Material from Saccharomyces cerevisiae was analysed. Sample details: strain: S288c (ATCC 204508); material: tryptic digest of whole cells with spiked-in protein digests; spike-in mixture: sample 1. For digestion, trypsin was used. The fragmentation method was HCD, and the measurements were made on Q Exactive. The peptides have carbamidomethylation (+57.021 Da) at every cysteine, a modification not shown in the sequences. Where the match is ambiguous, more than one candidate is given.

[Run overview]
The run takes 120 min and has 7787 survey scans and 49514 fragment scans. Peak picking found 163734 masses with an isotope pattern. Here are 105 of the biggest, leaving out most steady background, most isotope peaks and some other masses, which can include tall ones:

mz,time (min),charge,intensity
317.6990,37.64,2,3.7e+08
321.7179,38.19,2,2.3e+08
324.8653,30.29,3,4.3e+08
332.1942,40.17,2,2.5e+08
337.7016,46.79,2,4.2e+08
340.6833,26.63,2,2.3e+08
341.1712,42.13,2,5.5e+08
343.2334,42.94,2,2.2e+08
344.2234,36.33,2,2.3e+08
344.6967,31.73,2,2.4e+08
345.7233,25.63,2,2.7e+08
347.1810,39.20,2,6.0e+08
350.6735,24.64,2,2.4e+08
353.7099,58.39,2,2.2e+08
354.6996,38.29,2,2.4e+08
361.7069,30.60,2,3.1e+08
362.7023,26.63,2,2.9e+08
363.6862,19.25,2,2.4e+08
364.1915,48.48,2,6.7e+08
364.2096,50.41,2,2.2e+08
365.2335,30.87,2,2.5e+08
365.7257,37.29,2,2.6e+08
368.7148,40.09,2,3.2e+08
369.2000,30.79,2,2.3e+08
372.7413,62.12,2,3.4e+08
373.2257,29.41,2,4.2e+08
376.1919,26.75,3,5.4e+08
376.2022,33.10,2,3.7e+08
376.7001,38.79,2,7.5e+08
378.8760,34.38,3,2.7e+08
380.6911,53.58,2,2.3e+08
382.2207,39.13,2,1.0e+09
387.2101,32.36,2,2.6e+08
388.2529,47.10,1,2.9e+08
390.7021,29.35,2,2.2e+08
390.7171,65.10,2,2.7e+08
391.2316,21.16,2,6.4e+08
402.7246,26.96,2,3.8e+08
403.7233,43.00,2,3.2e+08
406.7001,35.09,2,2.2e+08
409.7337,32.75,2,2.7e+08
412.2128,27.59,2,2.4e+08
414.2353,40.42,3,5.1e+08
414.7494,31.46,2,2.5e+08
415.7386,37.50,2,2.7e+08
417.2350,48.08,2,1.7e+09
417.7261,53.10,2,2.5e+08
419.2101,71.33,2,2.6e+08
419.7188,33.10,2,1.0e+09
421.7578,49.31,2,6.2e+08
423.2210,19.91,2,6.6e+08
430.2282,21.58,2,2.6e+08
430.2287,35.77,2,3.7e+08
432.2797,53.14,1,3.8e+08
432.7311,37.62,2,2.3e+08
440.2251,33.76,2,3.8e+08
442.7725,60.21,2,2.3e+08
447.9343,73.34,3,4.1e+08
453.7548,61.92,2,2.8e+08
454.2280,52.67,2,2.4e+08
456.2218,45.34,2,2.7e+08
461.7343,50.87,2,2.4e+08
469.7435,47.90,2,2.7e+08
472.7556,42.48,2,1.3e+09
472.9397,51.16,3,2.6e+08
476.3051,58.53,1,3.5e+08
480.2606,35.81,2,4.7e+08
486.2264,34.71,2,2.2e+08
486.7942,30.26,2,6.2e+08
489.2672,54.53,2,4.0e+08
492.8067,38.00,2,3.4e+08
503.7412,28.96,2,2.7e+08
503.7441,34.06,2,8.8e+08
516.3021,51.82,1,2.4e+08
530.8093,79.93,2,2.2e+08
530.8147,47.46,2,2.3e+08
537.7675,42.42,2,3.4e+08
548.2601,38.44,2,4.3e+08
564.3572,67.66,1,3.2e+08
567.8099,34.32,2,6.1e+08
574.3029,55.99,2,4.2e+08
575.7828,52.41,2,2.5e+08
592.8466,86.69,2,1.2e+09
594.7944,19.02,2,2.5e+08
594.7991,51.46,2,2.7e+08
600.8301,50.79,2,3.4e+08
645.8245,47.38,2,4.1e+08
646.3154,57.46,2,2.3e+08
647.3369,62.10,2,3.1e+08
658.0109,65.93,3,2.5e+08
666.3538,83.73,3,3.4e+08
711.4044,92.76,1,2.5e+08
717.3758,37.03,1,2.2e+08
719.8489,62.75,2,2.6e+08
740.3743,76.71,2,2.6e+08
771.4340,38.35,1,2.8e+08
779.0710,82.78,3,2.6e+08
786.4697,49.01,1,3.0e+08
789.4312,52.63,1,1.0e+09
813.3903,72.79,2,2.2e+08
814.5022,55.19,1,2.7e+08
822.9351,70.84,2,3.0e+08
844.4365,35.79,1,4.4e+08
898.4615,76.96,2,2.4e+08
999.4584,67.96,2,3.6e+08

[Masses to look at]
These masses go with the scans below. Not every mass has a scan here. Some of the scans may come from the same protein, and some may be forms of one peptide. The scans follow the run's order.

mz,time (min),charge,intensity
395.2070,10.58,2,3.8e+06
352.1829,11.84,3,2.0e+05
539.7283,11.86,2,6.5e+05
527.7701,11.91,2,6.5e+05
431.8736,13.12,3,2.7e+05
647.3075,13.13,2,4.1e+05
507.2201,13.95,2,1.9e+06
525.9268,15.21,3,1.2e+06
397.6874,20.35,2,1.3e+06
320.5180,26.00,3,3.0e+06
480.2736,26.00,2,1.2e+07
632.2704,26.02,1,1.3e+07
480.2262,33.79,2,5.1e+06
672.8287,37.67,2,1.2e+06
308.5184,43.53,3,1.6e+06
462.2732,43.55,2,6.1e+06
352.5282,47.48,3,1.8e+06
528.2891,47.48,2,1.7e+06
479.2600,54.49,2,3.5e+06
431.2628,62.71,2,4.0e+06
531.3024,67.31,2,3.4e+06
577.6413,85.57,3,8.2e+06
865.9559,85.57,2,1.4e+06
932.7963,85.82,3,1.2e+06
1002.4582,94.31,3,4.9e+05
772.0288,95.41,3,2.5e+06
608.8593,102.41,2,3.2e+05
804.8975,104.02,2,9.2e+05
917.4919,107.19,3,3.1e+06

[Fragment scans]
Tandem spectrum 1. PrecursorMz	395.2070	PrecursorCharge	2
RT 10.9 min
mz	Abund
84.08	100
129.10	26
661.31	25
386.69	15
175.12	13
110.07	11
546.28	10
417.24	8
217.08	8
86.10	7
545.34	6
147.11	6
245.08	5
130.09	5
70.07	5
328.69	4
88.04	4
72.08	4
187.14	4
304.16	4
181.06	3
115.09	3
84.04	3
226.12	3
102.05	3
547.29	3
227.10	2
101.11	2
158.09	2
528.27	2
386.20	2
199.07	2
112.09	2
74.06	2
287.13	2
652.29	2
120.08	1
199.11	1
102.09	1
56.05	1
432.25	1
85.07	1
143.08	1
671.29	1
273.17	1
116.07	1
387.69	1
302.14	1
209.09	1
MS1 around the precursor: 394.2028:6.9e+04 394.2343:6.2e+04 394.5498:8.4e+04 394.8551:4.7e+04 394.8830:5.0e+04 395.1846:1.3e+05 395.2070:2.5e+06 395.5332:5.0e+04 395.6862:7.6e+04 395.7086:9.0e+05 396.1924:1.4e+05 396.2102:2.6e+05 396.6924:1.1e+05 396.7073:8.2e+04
Top hit: KDPSNTK (likely, 70%)
Interpreted peaks: 84.08 is imm(K-17); 129.10 is y1-18; 661.31 is y6; 386.69 is p-17^2+; 546.28 is y5; 147.11 is y1; 130.09 is y1-17; 70.07 is imm(P); 88.04 is imm(D); 226.12 is b2-18; 227.10 is b2-17; 101.11 is a1; 528.27 is y5-18; 386.20 is p-18^2+; 74.06 is imm(T)

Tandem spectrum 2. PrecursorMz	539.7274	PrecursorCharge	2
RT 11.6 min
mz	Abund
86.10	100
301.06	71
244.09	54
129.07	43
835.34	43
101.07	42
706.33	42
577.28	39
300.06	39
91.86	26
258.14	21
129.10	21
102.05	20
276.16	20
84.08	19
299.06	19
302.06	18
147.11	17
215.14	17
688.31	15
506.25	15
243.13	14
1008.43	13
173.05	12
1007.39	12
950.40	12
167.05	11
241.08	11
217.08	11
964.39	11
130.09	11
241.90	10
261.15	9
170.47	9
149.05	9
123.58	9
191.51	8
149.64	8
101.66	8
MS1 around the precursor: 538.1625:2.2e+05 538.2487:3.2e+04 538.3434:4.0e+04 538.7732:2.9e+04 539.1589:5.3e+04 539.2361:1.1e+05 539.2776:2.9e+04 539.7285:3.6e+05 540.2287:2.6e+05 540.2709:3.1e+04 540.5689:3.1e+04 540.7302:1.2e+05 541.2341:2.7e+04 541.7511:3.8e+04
Top hit: AGDEEATEEK (near certain, 99%)
Interpreted peaks: 244.09 is b3; 129.07 is b2; 101.07 is a2; 706.33 is y6; 577.28 is y5; 258.14 is y2-18; 129.10 is y1-18; 102.05 is imm(E); 276.16 is y2; 84.08 is imm(K-17); 147.11 is y1; 688.31 is y6-18; 506.25 is y4; 950.40 is y8; 130.09 is y1-17

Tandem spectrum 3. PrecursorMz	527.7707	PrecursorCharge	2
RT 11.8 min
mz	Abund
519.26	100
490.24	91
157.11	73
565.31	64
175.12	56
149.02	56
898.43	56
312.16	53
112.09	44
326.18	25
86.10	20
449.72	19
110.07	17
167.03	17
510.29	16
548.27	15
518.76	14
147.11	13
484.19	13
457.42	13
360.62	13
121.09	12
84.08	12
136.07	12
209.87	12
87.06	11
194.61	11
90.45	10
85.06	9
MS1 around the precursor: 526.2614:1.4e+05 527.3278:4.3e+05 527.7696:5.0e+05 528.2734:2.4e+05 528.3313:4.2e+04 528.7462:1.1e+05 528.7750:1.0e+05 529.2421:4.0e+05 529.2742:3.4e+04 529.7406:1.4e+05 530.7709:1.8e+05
Top hit: RPPVDSNNR (very likely, 90%)
Interpreted peaks: 519.26 is p-17^2+; 490.24 is y4; 157.11 is y1-18; 565.31 is b5; 175.12 is y1; 898.43 is y8; 112.09 is imm(R-17); 449.72 is y8^2+; 548.27 is b5-17; 518.76 is p-18^2+; 87.06 is imm(N)

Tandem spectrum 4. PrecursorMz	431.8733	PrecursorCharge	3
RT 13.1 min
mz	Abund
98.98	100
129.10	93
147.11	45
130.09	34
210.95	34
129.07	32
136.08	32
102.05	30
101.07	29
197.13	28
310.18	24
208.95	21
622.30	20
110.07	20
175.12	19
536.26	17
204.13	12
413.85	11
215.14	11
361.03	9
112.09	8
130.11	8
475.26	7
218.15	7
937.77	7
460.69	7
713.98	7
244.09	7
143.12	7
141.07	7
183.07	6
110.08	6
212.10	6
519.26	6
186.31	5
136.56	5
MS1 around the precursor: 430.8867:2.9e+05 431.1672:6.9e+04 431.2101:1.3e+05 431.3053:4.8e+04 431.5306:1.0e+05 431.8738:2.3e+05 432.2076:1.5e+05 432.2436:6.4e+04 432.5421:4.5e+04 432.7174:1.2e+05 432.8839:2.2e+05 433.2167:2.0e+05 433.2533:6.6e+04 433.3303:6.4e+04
Top hit: AGQDNGSKPEYK (very likely, 90%)
Interpreted peaks: 129.10 is y1-18; 147.11 is y1; 130.09 is y1-17; 129.07 is b2; 136.08 is imm(Y); 102.05 is imm(E); 101.07 is a2; 310.18 is y2; 130.11 is y1-18 isotope

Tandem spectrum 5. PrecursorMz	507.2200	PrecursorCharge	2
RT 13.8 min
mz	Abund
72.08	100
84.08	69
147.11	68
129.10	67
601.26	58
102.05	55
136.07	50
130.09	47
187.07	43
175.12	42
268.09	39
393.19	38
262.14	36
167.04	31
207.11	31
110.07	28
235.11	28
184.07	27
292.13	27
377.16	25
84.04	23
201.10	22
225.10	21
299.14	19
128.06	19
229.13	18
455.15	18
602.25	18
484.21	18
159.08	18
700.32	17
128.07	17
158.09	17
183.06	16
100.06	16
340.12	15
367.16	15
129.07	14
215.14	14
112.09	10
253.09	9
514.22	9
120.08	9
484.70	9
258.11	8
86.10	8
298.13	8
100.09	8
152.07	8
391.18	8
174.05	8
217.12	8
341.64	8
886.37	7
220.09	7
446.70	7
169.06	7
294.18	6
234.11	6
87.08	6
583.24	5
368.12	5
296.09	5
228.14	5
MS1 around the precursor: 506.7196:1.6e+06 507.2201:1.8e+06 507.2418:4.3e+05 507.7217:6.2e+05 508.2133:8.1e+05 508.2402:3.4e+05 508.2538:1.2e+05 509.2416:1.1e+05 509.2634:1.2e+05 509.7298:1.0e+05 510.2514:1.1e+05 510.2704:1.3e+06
Top hit: no confident match

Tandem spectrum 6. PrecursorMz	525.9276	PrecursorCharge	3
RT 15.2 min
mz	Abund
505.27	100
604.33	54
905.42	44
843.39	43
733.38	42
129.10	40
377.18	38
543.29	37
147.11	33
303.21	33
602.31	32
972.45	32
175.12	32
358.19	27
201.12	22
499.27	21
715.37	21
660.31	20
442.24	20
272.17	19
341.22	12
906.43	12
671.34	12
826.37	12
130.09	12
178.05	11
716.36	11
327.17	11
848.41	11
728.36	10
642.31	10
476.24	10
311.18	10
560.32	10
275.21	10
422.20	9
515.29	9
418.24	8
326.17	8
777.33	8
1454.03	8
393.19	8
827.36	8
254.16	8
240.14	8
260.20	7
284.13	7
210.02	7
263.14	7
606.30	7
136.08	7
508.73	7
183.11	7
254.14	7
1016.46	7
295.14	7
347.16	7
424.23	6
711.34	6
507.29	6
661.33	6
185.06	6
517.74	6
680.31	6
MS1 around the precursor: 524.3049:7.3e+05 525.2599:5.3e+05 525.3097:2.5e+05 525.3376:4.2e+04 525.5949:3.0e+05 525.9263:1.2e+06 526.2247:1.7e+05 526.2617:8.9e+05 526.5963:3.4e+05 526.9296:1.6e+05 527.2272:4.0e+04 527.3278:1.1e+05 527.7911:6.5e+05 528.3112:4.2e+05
Top hit: RPSTTQGDEVSDRK (near certain, 99%)
Interpreted peaks: 505.27 is y4; 604.33 is y5; 905.42 is y8; 843.39 is b8; 733.38 is y6; 129.10 is y1-18; 543.29 is b5; 147.11 is y1; 303.21 is y2; 972.45 is b9; 358.19 is y6-18^2+; 715.37 is y6-18; 442.24 is b4; 671.34 is b6; 826.37 is b8-17; 130.09 is y1-17; 716.36 is y6-17; 327.17 is b6-18^2+; 848.41 is y7; 728.36 is b7; 422.20 is b8^2+; 515.29 is a5; 418.24 is y3; 254.16 is b2; 263.14 is b5-18^2+; 508.73 is y9-17^2+; 1016.46 is y9-17; 424.23 is b4-18; 711.34 is b7-17

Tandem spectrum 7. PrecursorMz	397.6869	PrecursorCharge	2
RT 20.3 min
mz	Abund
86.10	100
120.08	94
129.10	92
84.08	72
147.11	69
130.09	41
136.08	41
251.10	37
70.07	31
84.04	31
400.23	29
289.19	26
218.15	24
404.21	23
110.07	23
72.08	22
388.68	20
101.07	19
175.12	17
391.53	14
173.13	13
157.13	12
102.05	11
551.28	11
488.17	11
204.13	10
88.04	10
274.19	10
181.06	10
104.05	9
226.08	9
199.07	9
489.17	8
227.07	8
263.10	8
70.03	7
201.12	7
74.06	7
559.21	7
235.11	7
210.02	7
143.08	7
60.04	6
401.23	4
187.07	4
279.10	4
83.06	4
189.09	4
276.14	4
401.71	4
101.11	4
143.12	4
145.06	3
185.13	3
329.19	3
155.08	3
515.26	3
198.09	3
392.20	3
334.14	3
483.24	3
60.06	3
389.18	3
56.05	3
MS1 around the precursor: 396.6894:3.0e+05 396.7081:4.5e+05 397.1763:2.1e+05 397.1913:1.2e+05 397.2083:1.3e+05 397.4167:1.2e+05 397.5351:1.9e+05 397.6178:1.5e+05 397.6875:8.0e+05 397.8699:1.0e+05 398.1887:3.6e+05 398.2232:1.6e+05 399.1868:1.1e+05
Top hit: QDFDAAK (near certain, 98%)
Interpreted peaks: 120.08 is imm(F); 129.10 is y1-18; 84.08 is imm(K-17); 147.11 is y1; 130.09 is y1-17; 84.04 is imm(Q-17); 289.19 is y3; 218.15 is y2; 404.21 is y4; 388.68 is p-18^2+; 101.07 is a1; 551.28 is y5; 488.17 is b4-18; 88.04 is imm(D); 226.08 is b2-18; 489.17 is b4-17; 227.07 is b2-17; 201.12 is y2-17; 559.21 is b5-18; 276.14 is y5^2+; 101.11 is imm(K); 334.14 is int FDA; 389.18 is p-17^2+

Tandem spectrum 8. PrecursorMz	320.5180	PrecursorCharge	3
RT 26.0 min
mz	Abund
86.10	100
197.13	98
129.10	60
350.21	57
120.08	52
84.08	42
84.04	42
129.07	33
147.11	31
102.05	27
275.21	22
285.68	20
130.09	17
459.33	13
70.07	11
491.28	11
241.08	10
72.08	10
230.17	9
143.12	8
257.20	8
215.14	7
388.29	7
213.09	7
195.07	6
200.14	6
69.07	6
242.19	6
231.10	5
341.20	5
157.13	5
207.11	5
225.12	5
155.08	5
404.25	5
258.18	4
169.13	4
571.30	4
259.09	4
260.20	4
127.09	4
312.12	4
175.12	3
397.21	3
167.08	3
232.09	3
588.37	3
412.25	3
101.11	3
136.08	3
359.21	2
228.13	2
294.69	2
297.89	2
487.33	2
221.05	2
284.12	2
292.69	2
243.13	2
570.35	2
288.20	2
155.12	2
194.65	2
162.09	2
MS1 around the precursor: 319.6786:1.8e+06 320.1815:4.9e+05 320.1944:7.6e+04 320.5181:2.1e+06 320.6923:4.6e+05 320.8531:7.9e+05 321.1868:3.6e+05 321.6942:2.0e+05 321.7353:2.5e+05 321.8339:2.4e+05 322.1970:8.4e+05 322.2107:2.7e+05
Top hit: EIEEAIKK (near certain, 99%)
Interpreted peaks: 86.10 is imm(L/I); 129.10 is y1-18; 350.21 is y6-18^2+; 84.08 is imm(K-17); 84.04 is imm(E-18); 147.11 is y1; 102.05 is a1; 275.21 is y2; 285.68 is y5-18^2+; 130.09 is y1-17; 459.33 is y4; 230.17 is y4^2+; 257.20 is y2-18; 215.14 is a2; 388.29 is y3; 225.12 is b2-18; 258.18 is y2-17; 588.37 is y5; 101.11 is imm(K); 359.21 is y6^2+; 294.69 is y5^2+; 243.13 is b2; 570.35 is y5-18; 194.65 is y3^2+

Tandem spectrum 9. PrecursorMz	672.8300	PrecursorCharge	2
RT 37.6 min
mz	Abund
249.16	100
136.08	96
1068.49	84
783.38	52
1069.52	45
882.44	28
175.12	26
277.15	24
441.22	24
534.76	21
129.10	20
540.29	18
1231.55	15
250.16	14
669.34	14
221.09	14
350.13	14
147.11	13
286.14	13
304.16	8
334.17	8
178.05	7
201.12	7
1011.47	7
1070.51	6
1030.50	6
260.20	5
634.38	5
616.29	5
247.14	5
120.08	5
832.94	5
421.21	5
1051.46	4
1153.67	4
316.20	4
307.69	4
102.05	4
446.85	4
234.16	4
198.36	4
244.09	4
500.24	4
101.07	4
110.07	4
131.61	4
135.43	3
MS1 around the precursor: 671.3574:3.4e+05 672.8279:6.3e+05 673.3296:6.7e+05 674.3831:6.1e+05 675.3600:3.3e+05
Top hit: LYGEVNEVHER (near certain, 99%)
Interpreted peaks: 249.16 is a2; 136.08 is imm(Y); 1068.49 is y9; 783.38 is y6; 882.44 is y7; 175.12 is y1; 277.15 is b2; 441.22 is y3; 534.76 is y9^2+; 540.29 is y4; 1231.55 is y10; 669.34 is y5; 221.09 is int YG; 350.13 is int YGE; 286.14 is int GEV; 304.16 is y2; 334.17 is b3; 1011.47 is y8; 616.29 is y10^2+; 1051.46 is y9-17; 102.05 is imm(E); 244.09 is int NE; 110.07 is imm(H)

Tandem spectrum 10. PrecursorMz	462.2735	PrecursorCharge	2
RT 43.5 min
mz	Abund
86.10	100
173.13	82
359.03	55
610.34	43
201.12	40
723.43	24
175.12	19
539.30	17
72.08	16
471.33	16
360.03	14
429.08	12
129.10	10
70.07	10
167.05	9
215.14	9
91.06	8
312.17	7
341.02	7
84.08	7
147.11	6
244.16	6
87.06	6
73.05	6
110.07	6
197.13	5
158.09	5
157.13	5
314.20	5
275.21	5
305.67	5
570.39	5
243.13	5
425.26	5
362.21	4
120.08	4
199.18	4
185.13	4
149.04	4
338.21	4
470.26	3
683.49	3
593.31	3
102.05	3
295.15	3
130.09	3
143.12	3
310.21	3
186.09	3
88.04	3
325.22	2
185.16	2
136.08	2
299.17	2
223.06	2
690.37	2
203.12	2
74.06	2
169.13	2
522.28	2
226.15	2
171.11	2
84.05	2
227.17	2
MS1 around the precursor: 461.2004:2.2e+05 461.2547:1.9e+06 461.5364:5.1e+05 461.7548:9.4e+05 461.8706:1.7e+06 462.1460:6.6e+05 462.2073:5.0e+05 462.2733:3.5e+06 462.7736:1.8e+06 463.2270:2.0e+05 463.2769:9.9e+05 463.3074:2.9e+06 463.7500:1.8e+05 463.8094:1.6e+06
Top hit: SLIANIHR (near certain, 99%)
Interpreted peaks: 86.10 is imm(L/I); 173.13 is a2; 610.34 is y5; 201.12 is b2; 723.43 is y6; 175.12 is y1; 539.30 is y4; 312.17 is y2; 87.06 is imm(N); 110.07 is imm(H); 158.09 is y1-17; 157.13 is int IA-28; 314.20 is b3; 305.67 is y5^2+; 425.26 is y3; 362.21 is y6^2+; 199.18 is int LI-28; 185.13 is int IA; 593.31 is y5-17; 295.15 is y2-17; 186.09 is int AN; 299.17 is int IAN; 522.28 is y4-17; 227.17 is int LI

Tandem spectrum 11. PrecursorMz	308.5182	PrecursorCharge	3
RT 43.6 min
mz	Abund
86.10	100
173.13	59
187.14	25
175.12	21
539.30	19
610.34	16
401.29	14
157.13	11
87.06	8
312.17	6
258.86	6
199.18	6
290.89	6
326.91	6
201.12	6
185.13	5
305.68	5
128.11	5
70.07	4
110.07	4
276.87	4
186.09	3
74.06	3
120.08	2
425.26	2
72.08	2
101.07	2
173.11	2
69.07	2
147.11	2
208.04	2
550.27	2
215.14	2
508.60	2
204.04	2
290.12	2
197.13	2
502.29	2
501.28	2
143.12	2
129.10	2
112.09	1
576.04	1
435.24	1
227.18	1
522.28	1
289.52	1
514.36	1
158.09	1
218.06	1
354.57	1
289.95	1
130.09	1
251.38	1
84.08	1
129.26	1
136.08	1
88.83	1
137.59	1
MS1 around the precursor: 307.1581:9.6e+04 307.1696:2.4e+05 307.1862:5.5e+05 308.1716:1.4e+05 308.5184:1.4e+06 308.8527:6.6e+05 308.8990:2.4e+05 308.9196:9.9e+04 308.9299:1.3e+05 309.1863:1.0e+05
Same neutral mass as scan 10, at another charge and at about the same time. Recurring here: scan 10's b2, y1, y2, y3, y4, y5 and y5^2+.
Top hit: SLIANIHR (near certain, 99%)
Interpreted peaks: 86.10 is imm(L/I); 173.13 is a2; 175.12 is y1; 539.30 is y4; 610.34 is y5; 157.13 is int IA-28; 87.06 is imm(N); 312.17 is y2; 201.12 is b2; 185.13 is int IA; 305.68 is y5^2+; 110.07 is imm(H); 186.09 is int AN; 425.26 is y3; 112.09 is imm(R-17); 522.28 is y4-17; 158.09 is y1-17

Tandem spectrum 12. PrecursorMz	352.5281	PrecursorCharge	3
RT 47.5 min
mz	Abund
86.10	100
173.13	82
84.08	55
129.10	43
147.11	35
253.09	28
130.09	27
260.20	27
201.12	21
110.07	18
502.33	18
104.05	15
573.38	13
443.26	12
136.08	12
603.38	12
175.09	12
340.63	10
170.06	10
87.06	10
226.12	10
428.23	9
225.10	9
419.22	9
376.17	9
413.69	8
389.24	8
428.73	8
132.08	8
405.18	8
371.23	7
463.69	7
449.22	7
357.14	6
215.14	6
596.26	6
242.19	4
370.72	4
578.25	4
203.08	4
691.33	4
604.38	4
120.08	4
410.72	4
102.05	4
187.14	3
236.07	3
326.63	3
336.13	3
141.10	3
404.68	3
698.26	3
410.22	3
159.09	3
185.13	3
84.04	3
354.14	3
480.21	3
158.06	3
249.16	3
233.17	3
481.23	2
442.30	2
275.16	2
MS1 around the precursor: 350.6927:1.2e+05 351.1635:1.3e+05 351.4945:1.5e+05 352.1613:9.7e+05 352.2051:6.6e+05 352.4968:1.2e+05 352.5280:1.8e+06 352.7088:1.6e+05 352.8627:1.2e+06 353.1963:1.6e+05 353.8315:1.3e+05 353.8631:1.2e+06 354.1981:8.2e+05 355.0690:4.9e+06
Top hit: SLDHTLELK (near certain, 99%)
Interpreted peaks: 86.10 is imm(L/I); 173.13 is a2; 84.08 is imm(K-17); 129.10 is y1-18; 147.11 is y1; 253.09 is int DH; 130.09 is y1-17; 260.20 is y2; 201.12 is b2; 110.07 is imm(H); 502.33 is y4; 603.38 is y5; 428.23 is y7^2+; 225.10 is int DH-28; 419.22 is y7-18^2+; 389.24 is y3; 371.23 is y3-18; 215.14 is int TL; 242.19 is y2-18; 370.72 is y6^2+; 102.05 is imm(E); 187.14 is int TL-28; 336.13 is int DHT-18; 84.04 is imm(E-18); 354.14 is int DHT

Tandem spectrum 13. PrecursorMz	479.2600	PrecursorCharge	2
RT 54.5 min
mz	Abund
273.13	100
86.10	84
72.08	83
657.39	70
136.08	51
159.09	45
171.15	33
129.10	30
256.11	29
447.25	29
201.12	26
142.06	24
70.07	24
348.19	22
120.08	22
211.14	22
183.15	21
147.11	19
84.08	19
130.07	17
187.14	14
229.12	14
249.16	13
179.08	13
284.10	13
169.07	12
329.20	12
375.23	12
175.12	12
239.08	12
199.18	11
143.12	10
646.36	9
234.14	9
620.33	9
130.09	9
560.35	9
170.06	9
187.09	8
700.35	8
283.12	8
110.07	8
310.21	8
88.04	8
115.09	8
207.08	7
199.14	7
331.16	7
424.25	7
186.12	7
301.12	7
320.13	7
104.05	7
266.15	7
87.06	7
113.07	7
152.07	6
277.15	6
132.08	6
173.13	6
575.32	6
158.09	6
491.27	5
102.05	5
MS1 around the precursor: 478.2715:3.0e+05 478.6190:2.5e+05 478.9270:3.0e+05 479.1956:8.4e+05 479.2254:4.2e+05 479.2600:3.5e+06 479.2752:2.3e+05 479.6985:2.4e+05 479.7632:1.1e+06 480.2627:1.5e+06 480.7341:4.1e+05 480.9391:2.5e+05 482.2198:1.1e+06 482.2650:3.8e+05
Top hit: NWPIVNSK (near certain, 99%)
Interpreted peaks: 273.13 is a2; 86.10 is imm(L/I); 72.08 is imm(V); 657.39 is y6; 159.09 is imm(W); 129.10 is y1-18; 447.25 is y4; 70.07 is imm(P); 348.19 is y3; 211.14 is int PI; 183.15 is int PI-28; 147.11 is y1; 84.08 is imm(K-17); 284.10 is b2-17; 329.20 is y6^2+; 234.14 is y2; 130.09 is y1-17; 560.35 is y5; 283.12 is b2-18; 310.21 is int PIV; 331.16 is y3-17; 301.12 is b2; 87.06 is a1

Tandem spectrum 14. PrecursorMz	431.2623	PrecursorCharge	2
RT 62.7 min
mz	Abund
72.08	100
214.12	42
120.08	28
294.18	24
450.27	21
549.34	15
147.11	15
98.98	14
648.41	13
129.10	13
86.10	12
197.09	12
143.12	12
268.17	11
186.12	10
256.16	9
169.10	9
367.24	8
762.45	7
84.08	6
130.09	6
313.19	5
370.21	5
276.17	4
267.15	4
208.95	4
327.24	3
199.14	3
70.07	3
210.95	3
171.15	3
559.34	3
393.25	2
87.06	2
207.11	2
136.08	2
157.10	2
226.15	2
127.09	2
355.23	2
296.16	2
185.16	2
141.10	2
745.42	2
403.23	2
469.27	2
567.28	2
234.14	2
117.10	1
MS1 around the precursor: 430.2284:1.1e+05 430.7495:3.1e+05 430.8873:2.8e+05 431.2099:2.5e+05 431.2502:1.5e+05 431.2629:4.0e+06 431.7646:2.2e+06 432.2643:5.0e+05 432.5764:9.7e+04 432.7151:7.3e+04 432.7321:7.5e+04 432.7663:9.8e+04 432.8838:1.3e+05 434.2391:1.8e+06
Top hit: VNVVGVFK (near certain, 99%)
Interpreted peaks: 72.08 is imm(V); 214.12 is b2; 120.08 is imm(F); 294.18 is y2; 450.27 is y4; 549.34 is y5; 147.11 is y1; 648.41 is y6; 129.10 is y1-18; 197.09 is b2-17; 186.12 is a2; 256.16 is int VVG; 762.45 is y7; 84.08 is imm(K-17); 130.09 is y1-17; 313.19 is b3; 276.17 is y2-18; 199.14 is int VV; 171.15 is int VV-28; 393.25 is y3; 87.06 is imm(N); 157.10 is int VG; 355.23 is int VVGV; 296.16 is b3-17; 745.42 is y7-17; 403.23 is int VGVF; 469.27 is b5

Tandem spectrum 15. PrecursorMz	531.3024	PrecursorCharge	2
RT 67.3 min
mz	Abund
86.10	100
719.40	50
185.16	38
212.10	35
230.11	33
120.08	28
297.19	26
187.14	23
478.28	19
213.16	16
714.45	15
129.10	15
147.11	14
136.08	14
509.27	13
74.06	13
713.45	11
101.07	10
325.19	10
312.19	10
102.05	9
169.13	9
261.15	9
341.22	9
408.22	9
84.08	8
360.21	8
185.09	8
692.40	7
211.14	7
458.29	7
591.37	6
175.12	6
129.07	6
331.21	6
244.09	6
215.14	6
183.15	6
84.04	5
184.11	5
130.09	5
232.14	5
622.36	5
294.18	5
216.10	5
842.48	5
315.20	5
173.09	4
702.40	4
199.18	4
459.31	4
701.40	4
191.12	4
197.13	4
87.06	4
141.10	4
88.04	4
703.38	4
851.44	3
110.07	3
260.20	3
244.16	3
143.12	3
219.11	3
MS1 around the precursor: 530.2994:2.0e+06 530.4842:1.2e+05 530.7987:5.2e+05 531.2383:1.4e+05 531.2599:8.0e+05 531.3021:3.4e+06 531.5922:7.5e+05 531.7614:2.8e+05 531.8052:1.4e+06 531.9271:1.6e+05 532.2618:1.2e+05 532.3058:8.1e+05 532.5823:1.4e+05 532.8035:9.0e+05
Top hit: GATIPLTFNK (near certain, 99%)
Interpreted peaks: 86.10 is imm(L/I); 719.40 is y6; 212.10 is b3-18; 230.11 is b3; 120.08 is imm(F); 187.14 is int TI-28; 129.10 is y1-18; 147.11 is y1; 509.27 is y4; 74.06 is imm(T); 101.07 is a2; 325.19 is b4-18; 312.19 is int TIP; 261.15 is y2; 408.22 is y3; 84.08 is imm(K-17); 360.21 is y6^2+; 211.14 is int IP; 129.07 is b2; 215.14 is int TI; 183.15 is int IP-28; 130.09 is y1-17; 622.36 is y5; 294.18 is int TIP-18; 173.09 is int AT; 701.40 is y6-18; 197.13 is int TI-18; 87.06 is imm(N)

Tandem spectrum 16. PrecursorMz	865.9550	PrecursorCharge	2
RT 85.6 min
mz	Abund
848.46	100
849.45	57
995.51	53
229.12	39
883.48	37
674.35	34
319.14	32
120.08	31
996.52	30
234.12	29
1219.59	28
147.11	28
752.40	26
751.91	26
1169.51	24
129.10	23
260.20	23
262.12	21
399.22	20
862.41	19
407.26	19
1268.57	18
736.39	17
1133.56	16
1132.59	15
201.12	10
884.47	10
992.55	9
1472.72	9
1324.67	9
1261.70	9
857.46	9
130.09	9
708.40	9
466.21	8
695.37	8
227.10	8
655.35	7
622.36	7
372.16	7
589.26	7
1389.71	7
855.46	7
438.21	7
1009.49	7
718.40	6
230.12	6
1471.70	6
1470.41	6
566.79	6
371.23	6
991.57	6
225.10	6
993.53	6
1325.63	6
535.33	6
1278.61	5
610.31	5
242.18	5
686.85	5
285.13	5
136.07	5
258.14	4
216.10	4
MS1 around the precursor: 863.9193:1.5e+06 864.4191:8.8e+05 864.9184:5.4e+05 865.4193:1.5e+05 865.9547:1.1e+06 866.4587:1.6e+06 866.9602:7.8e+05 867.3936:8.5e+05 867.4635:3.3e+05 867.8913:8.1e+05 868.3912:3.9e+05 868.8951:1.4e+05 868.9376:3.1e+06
Top hit: VELGLSHFPESQFLK (near certain, 99%)
Interpreted peaks: 848.46 is y7; 995.51 is y8; 229.12 is b2; 883.48 is b8; 120.08 is imm(F); 1219.59 is y10; 147.11 is y1; 751.91 is y13^2+; 129.10 is y1-18; 260.20 is y2; 399.22 is b4; 407.26 is y3; 736.39 is b7; 1132.59 is y9; 201.12 is a2; 1324.67 is b12; 857.46 is p-17^2+; 130.09 is y1-17; 708.40 is a7; 695.37 is y12^2+; 227.10 is int PE; 622.36 is y5; 372.16 is int SHF; 589.26 is int PESQF; 1389.71 is y12; 718.40 is b7-18; 1471.70 is b13; 566.79 is y9^2+; 225.10 is int SH; 535.33 is y4; 610.31 is y10^2+; 686.85 is y12-17^2+; 258.14 is int GLS; 216.10 is int SQ

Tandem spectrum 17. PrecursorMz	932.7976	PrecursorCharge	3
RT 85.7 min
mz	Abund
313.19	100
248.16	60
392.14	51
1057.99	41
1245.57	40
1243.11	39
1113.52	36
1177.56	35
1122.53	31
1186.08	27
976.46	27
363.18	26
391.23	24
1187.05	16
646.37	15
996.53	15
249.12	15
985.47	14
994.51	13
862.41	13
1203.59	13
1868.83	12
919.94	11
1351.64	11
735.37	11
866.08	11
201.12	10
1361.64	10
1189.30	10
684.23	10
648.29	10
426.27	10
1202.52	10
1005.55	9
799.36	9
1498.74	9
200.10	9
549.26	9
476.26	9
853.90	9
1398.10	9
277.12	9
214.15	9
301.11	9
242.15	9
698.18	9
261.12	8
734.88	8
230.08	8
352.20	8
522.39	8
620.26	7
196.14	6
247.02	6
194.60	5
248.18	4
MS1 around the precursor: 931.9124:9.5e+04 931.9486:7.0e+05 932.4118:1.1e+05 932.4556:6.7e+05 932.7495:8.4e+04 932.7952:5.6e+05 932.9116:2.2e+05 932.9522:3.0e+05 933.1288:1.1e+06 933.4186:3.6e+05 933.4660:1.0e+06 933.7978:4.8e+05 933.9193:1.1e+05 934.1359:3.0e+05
Top hit: LAQIQQYLDQQSRDDYANGLLDTK (very likely, 90%)
Interpreted peaks: 313.19 is b3; 248.16 is y2; 1057.99 is y18^2+; 1113.52 is y19-17^2+; 1177.56 is y20-17^2+; 1186.08 is y20^2+; 976.46 is y17^2+; 363.18 is y3; 646.37 is y6; 994.51 is y9; 862.41 is y15^2+; 919.94 is y16^2+; 426.27 is b4; 476.26 is y4; 853.90 is y15-17^2+

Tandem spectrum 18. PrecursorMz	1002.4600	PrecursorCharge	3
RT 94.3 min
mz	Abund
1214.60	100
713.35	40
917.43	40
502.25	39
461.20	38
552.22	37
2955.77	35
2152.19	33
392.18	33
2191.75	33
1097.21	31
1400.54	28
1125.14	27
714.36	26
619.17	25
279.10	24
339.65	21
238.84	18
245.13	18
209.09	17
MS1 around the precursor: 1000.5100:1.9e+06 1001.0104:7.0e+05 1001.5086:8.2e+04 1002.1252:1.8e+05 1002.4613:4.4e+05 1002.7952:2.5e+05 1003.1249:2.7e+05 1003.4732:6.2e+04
Top hit: DYLCVPEQQNPDPSFPTVGFPNPEEK via the M+1 peak (likely, 80%) / DYLCVPEQQN[Deamidated]PDPSFPTVGFPNPEEK (long shot, 5%)
Interpreted peaks for the leading candidate: 1214.60 is y11; 713.35 is y6; 917.43 is y8; 502.25 is y4; 552.22 is b4; 392.18 is b3; 279.10 is b2; 245.13 is int FP

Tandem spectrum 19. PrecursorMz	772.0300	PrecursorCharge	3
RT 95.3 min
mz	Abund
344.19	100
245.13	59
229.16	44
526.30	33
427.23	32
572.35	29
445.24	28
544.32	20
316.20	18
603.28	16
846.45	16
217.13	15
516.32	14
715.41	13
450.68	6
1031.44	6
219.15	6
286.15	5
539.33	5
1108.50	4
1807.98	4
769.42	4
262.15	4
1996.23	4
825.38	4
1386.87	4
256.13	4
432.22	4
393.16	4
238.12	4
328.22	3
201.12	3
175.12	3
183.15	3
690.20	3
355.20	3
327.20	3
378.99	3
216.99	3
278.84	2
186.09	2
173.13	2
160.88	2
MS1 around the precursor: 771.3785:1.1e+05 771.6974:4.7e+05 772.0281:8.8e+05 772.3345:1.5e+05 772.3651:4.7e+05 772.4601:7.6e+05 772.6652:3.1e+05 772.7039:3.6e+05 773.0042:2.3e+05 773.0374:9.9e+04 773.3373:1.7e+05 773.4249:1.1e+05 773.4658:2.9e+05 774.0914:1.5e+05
Top hit: none found

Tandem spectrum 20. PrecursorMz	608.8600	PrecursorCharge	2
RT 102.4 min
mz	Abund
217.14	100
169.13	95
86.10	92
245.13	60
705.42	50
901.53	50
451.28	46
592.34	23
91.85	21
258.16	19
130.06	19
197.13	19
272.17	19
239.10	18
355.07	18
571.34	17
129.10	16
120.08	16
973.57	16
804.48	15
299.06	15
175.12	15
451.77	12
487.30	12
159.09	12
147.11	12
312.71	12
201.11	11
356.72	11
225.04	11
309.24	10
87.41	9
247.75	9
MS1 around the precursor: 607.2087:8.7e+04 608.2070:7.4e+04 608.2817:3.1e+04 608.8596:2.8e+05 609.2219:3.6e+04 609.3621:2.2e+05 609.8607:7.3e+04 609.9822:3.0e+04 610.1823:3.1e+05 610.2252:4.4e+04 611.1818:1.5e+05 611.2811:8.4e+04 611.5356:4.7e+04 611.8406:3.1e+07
Top hit: IMAPVLGQLFK (very likely, 95%)
Interpreted peaks: 217.14 is a2; 169.13 is int PV-28; 86.10 is imm(L/I); 245.13 is b2; 705.42 is y6; 901.53 is y8; 451.28 is y8^2+; 592.34 is y5; 197.13 is int PV; 129.10 is y1-18; 120.08 is imm(F); 804.48 is y7; 147.11 is y1

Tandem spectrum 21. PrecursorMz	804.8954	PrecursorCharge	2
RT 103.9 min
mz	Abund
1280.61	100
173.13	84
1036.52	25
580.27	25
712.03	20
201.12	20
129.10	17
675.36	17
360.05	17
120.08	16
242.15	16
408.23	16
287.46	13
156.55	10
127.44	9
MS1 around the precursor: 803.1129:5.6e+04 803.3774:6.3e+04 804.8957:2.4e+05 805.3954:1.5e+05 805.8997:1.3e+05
Top hit: SLQPFDDLLGDFNK (very likely, 90%)
Interpreted peaks: 1280.61 is y11; 173.13 is a2; 580.27 is y5; 201.12 is b2; 129.10 is y1-18; 675.36 is y6-18; 120.08 is imm(F); 242.15 is int LQ; 408.23 is y3

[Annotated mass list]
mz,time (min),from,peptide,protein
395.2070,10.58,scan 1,KDPSNTK (uncertain),"ORC3, if the peptide is right"
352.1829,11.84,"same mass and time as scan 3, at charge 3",RPPVDSNNR,NOP13
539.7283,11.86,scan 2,AGDEEATEEK,ETT1
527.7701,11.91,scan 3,RPPVDSNNR,NOP13
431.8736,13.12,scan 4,AGQDNGSKPEYK,NOP13
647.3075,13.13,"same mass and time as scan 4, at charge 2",AGQDNGSKPEYK,NOP13
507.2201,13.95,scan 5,unassigned,-
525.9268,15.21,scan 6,RPSTTQGDEVSDRK,NOP2
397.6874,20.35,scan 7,QDFDAAK,RVS161
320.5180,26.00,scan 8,EIEEAIKK,RVS161
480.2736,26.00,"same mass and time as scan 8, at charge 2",EIEEAIKK,RVS161
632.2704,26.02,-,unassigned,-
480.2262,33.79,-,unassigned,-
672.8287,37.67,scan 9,LYGEVNEVHER,URA8
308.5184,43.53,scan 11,SLIANIHR,NOP2
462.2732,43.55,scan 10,SLIANIHR,NOP2
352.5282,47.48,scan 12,SLDHTLELK,PCC1
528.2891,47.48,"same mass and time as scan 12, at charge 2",SLDHTLELK,PCC1
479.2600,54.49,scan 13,NWPIVNSK,RPN12
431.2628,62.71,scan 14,VNVVGVFK,MCM3
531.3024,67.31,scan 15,GATIPLTFNK,ALD2
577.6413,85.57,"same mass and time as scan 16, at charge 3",VELGLSHFPESQFLK,ETT1
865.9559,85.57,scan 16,VELGLSHFPESQFLK,ETT1
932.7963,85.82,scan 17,LAQIQQYLDQQSRDDYANGLLDTK,RVS161
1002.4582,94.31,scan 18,DYLCVPEQQNPDPSFPTVGFPNPEEK via the M+1 peak (uncertain),PRM15
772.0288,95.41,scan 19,unassigned,-
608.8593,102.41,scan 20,IMAPVLGQLFK,ORC3
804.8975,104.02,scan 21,SLQPFDDLLGDFNK,GGA1
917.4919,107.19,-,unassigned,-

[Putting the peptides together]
- Scans 2 and 16: 2 peptides of Enhancer of translation termination 1 (ETT1, Q08421). These scans cover residues 119-128 and 144-158 of its 412 residues.
- Scans 3 and 4: 2 peptides of Nucleolar protein 13 (NOP13, P53883). These scans cover residues 349-360 and 367-375 of its 403 residues.
- Scans 6, 10 and 11: 2 peptides of 25S rRNA (cytosine(2870)-C(5))-methyltransferase (NOP2, P40991). These scans cover residues 36-49 and 385-392 of its 618 residues.
- Scans 7, 8 and 17: 3 peptides of Reduced viability upon starvation protein 161 (RVS161, P25343). These scans cover residues 129-136, 142-148 and 223-246 of its 265 residues.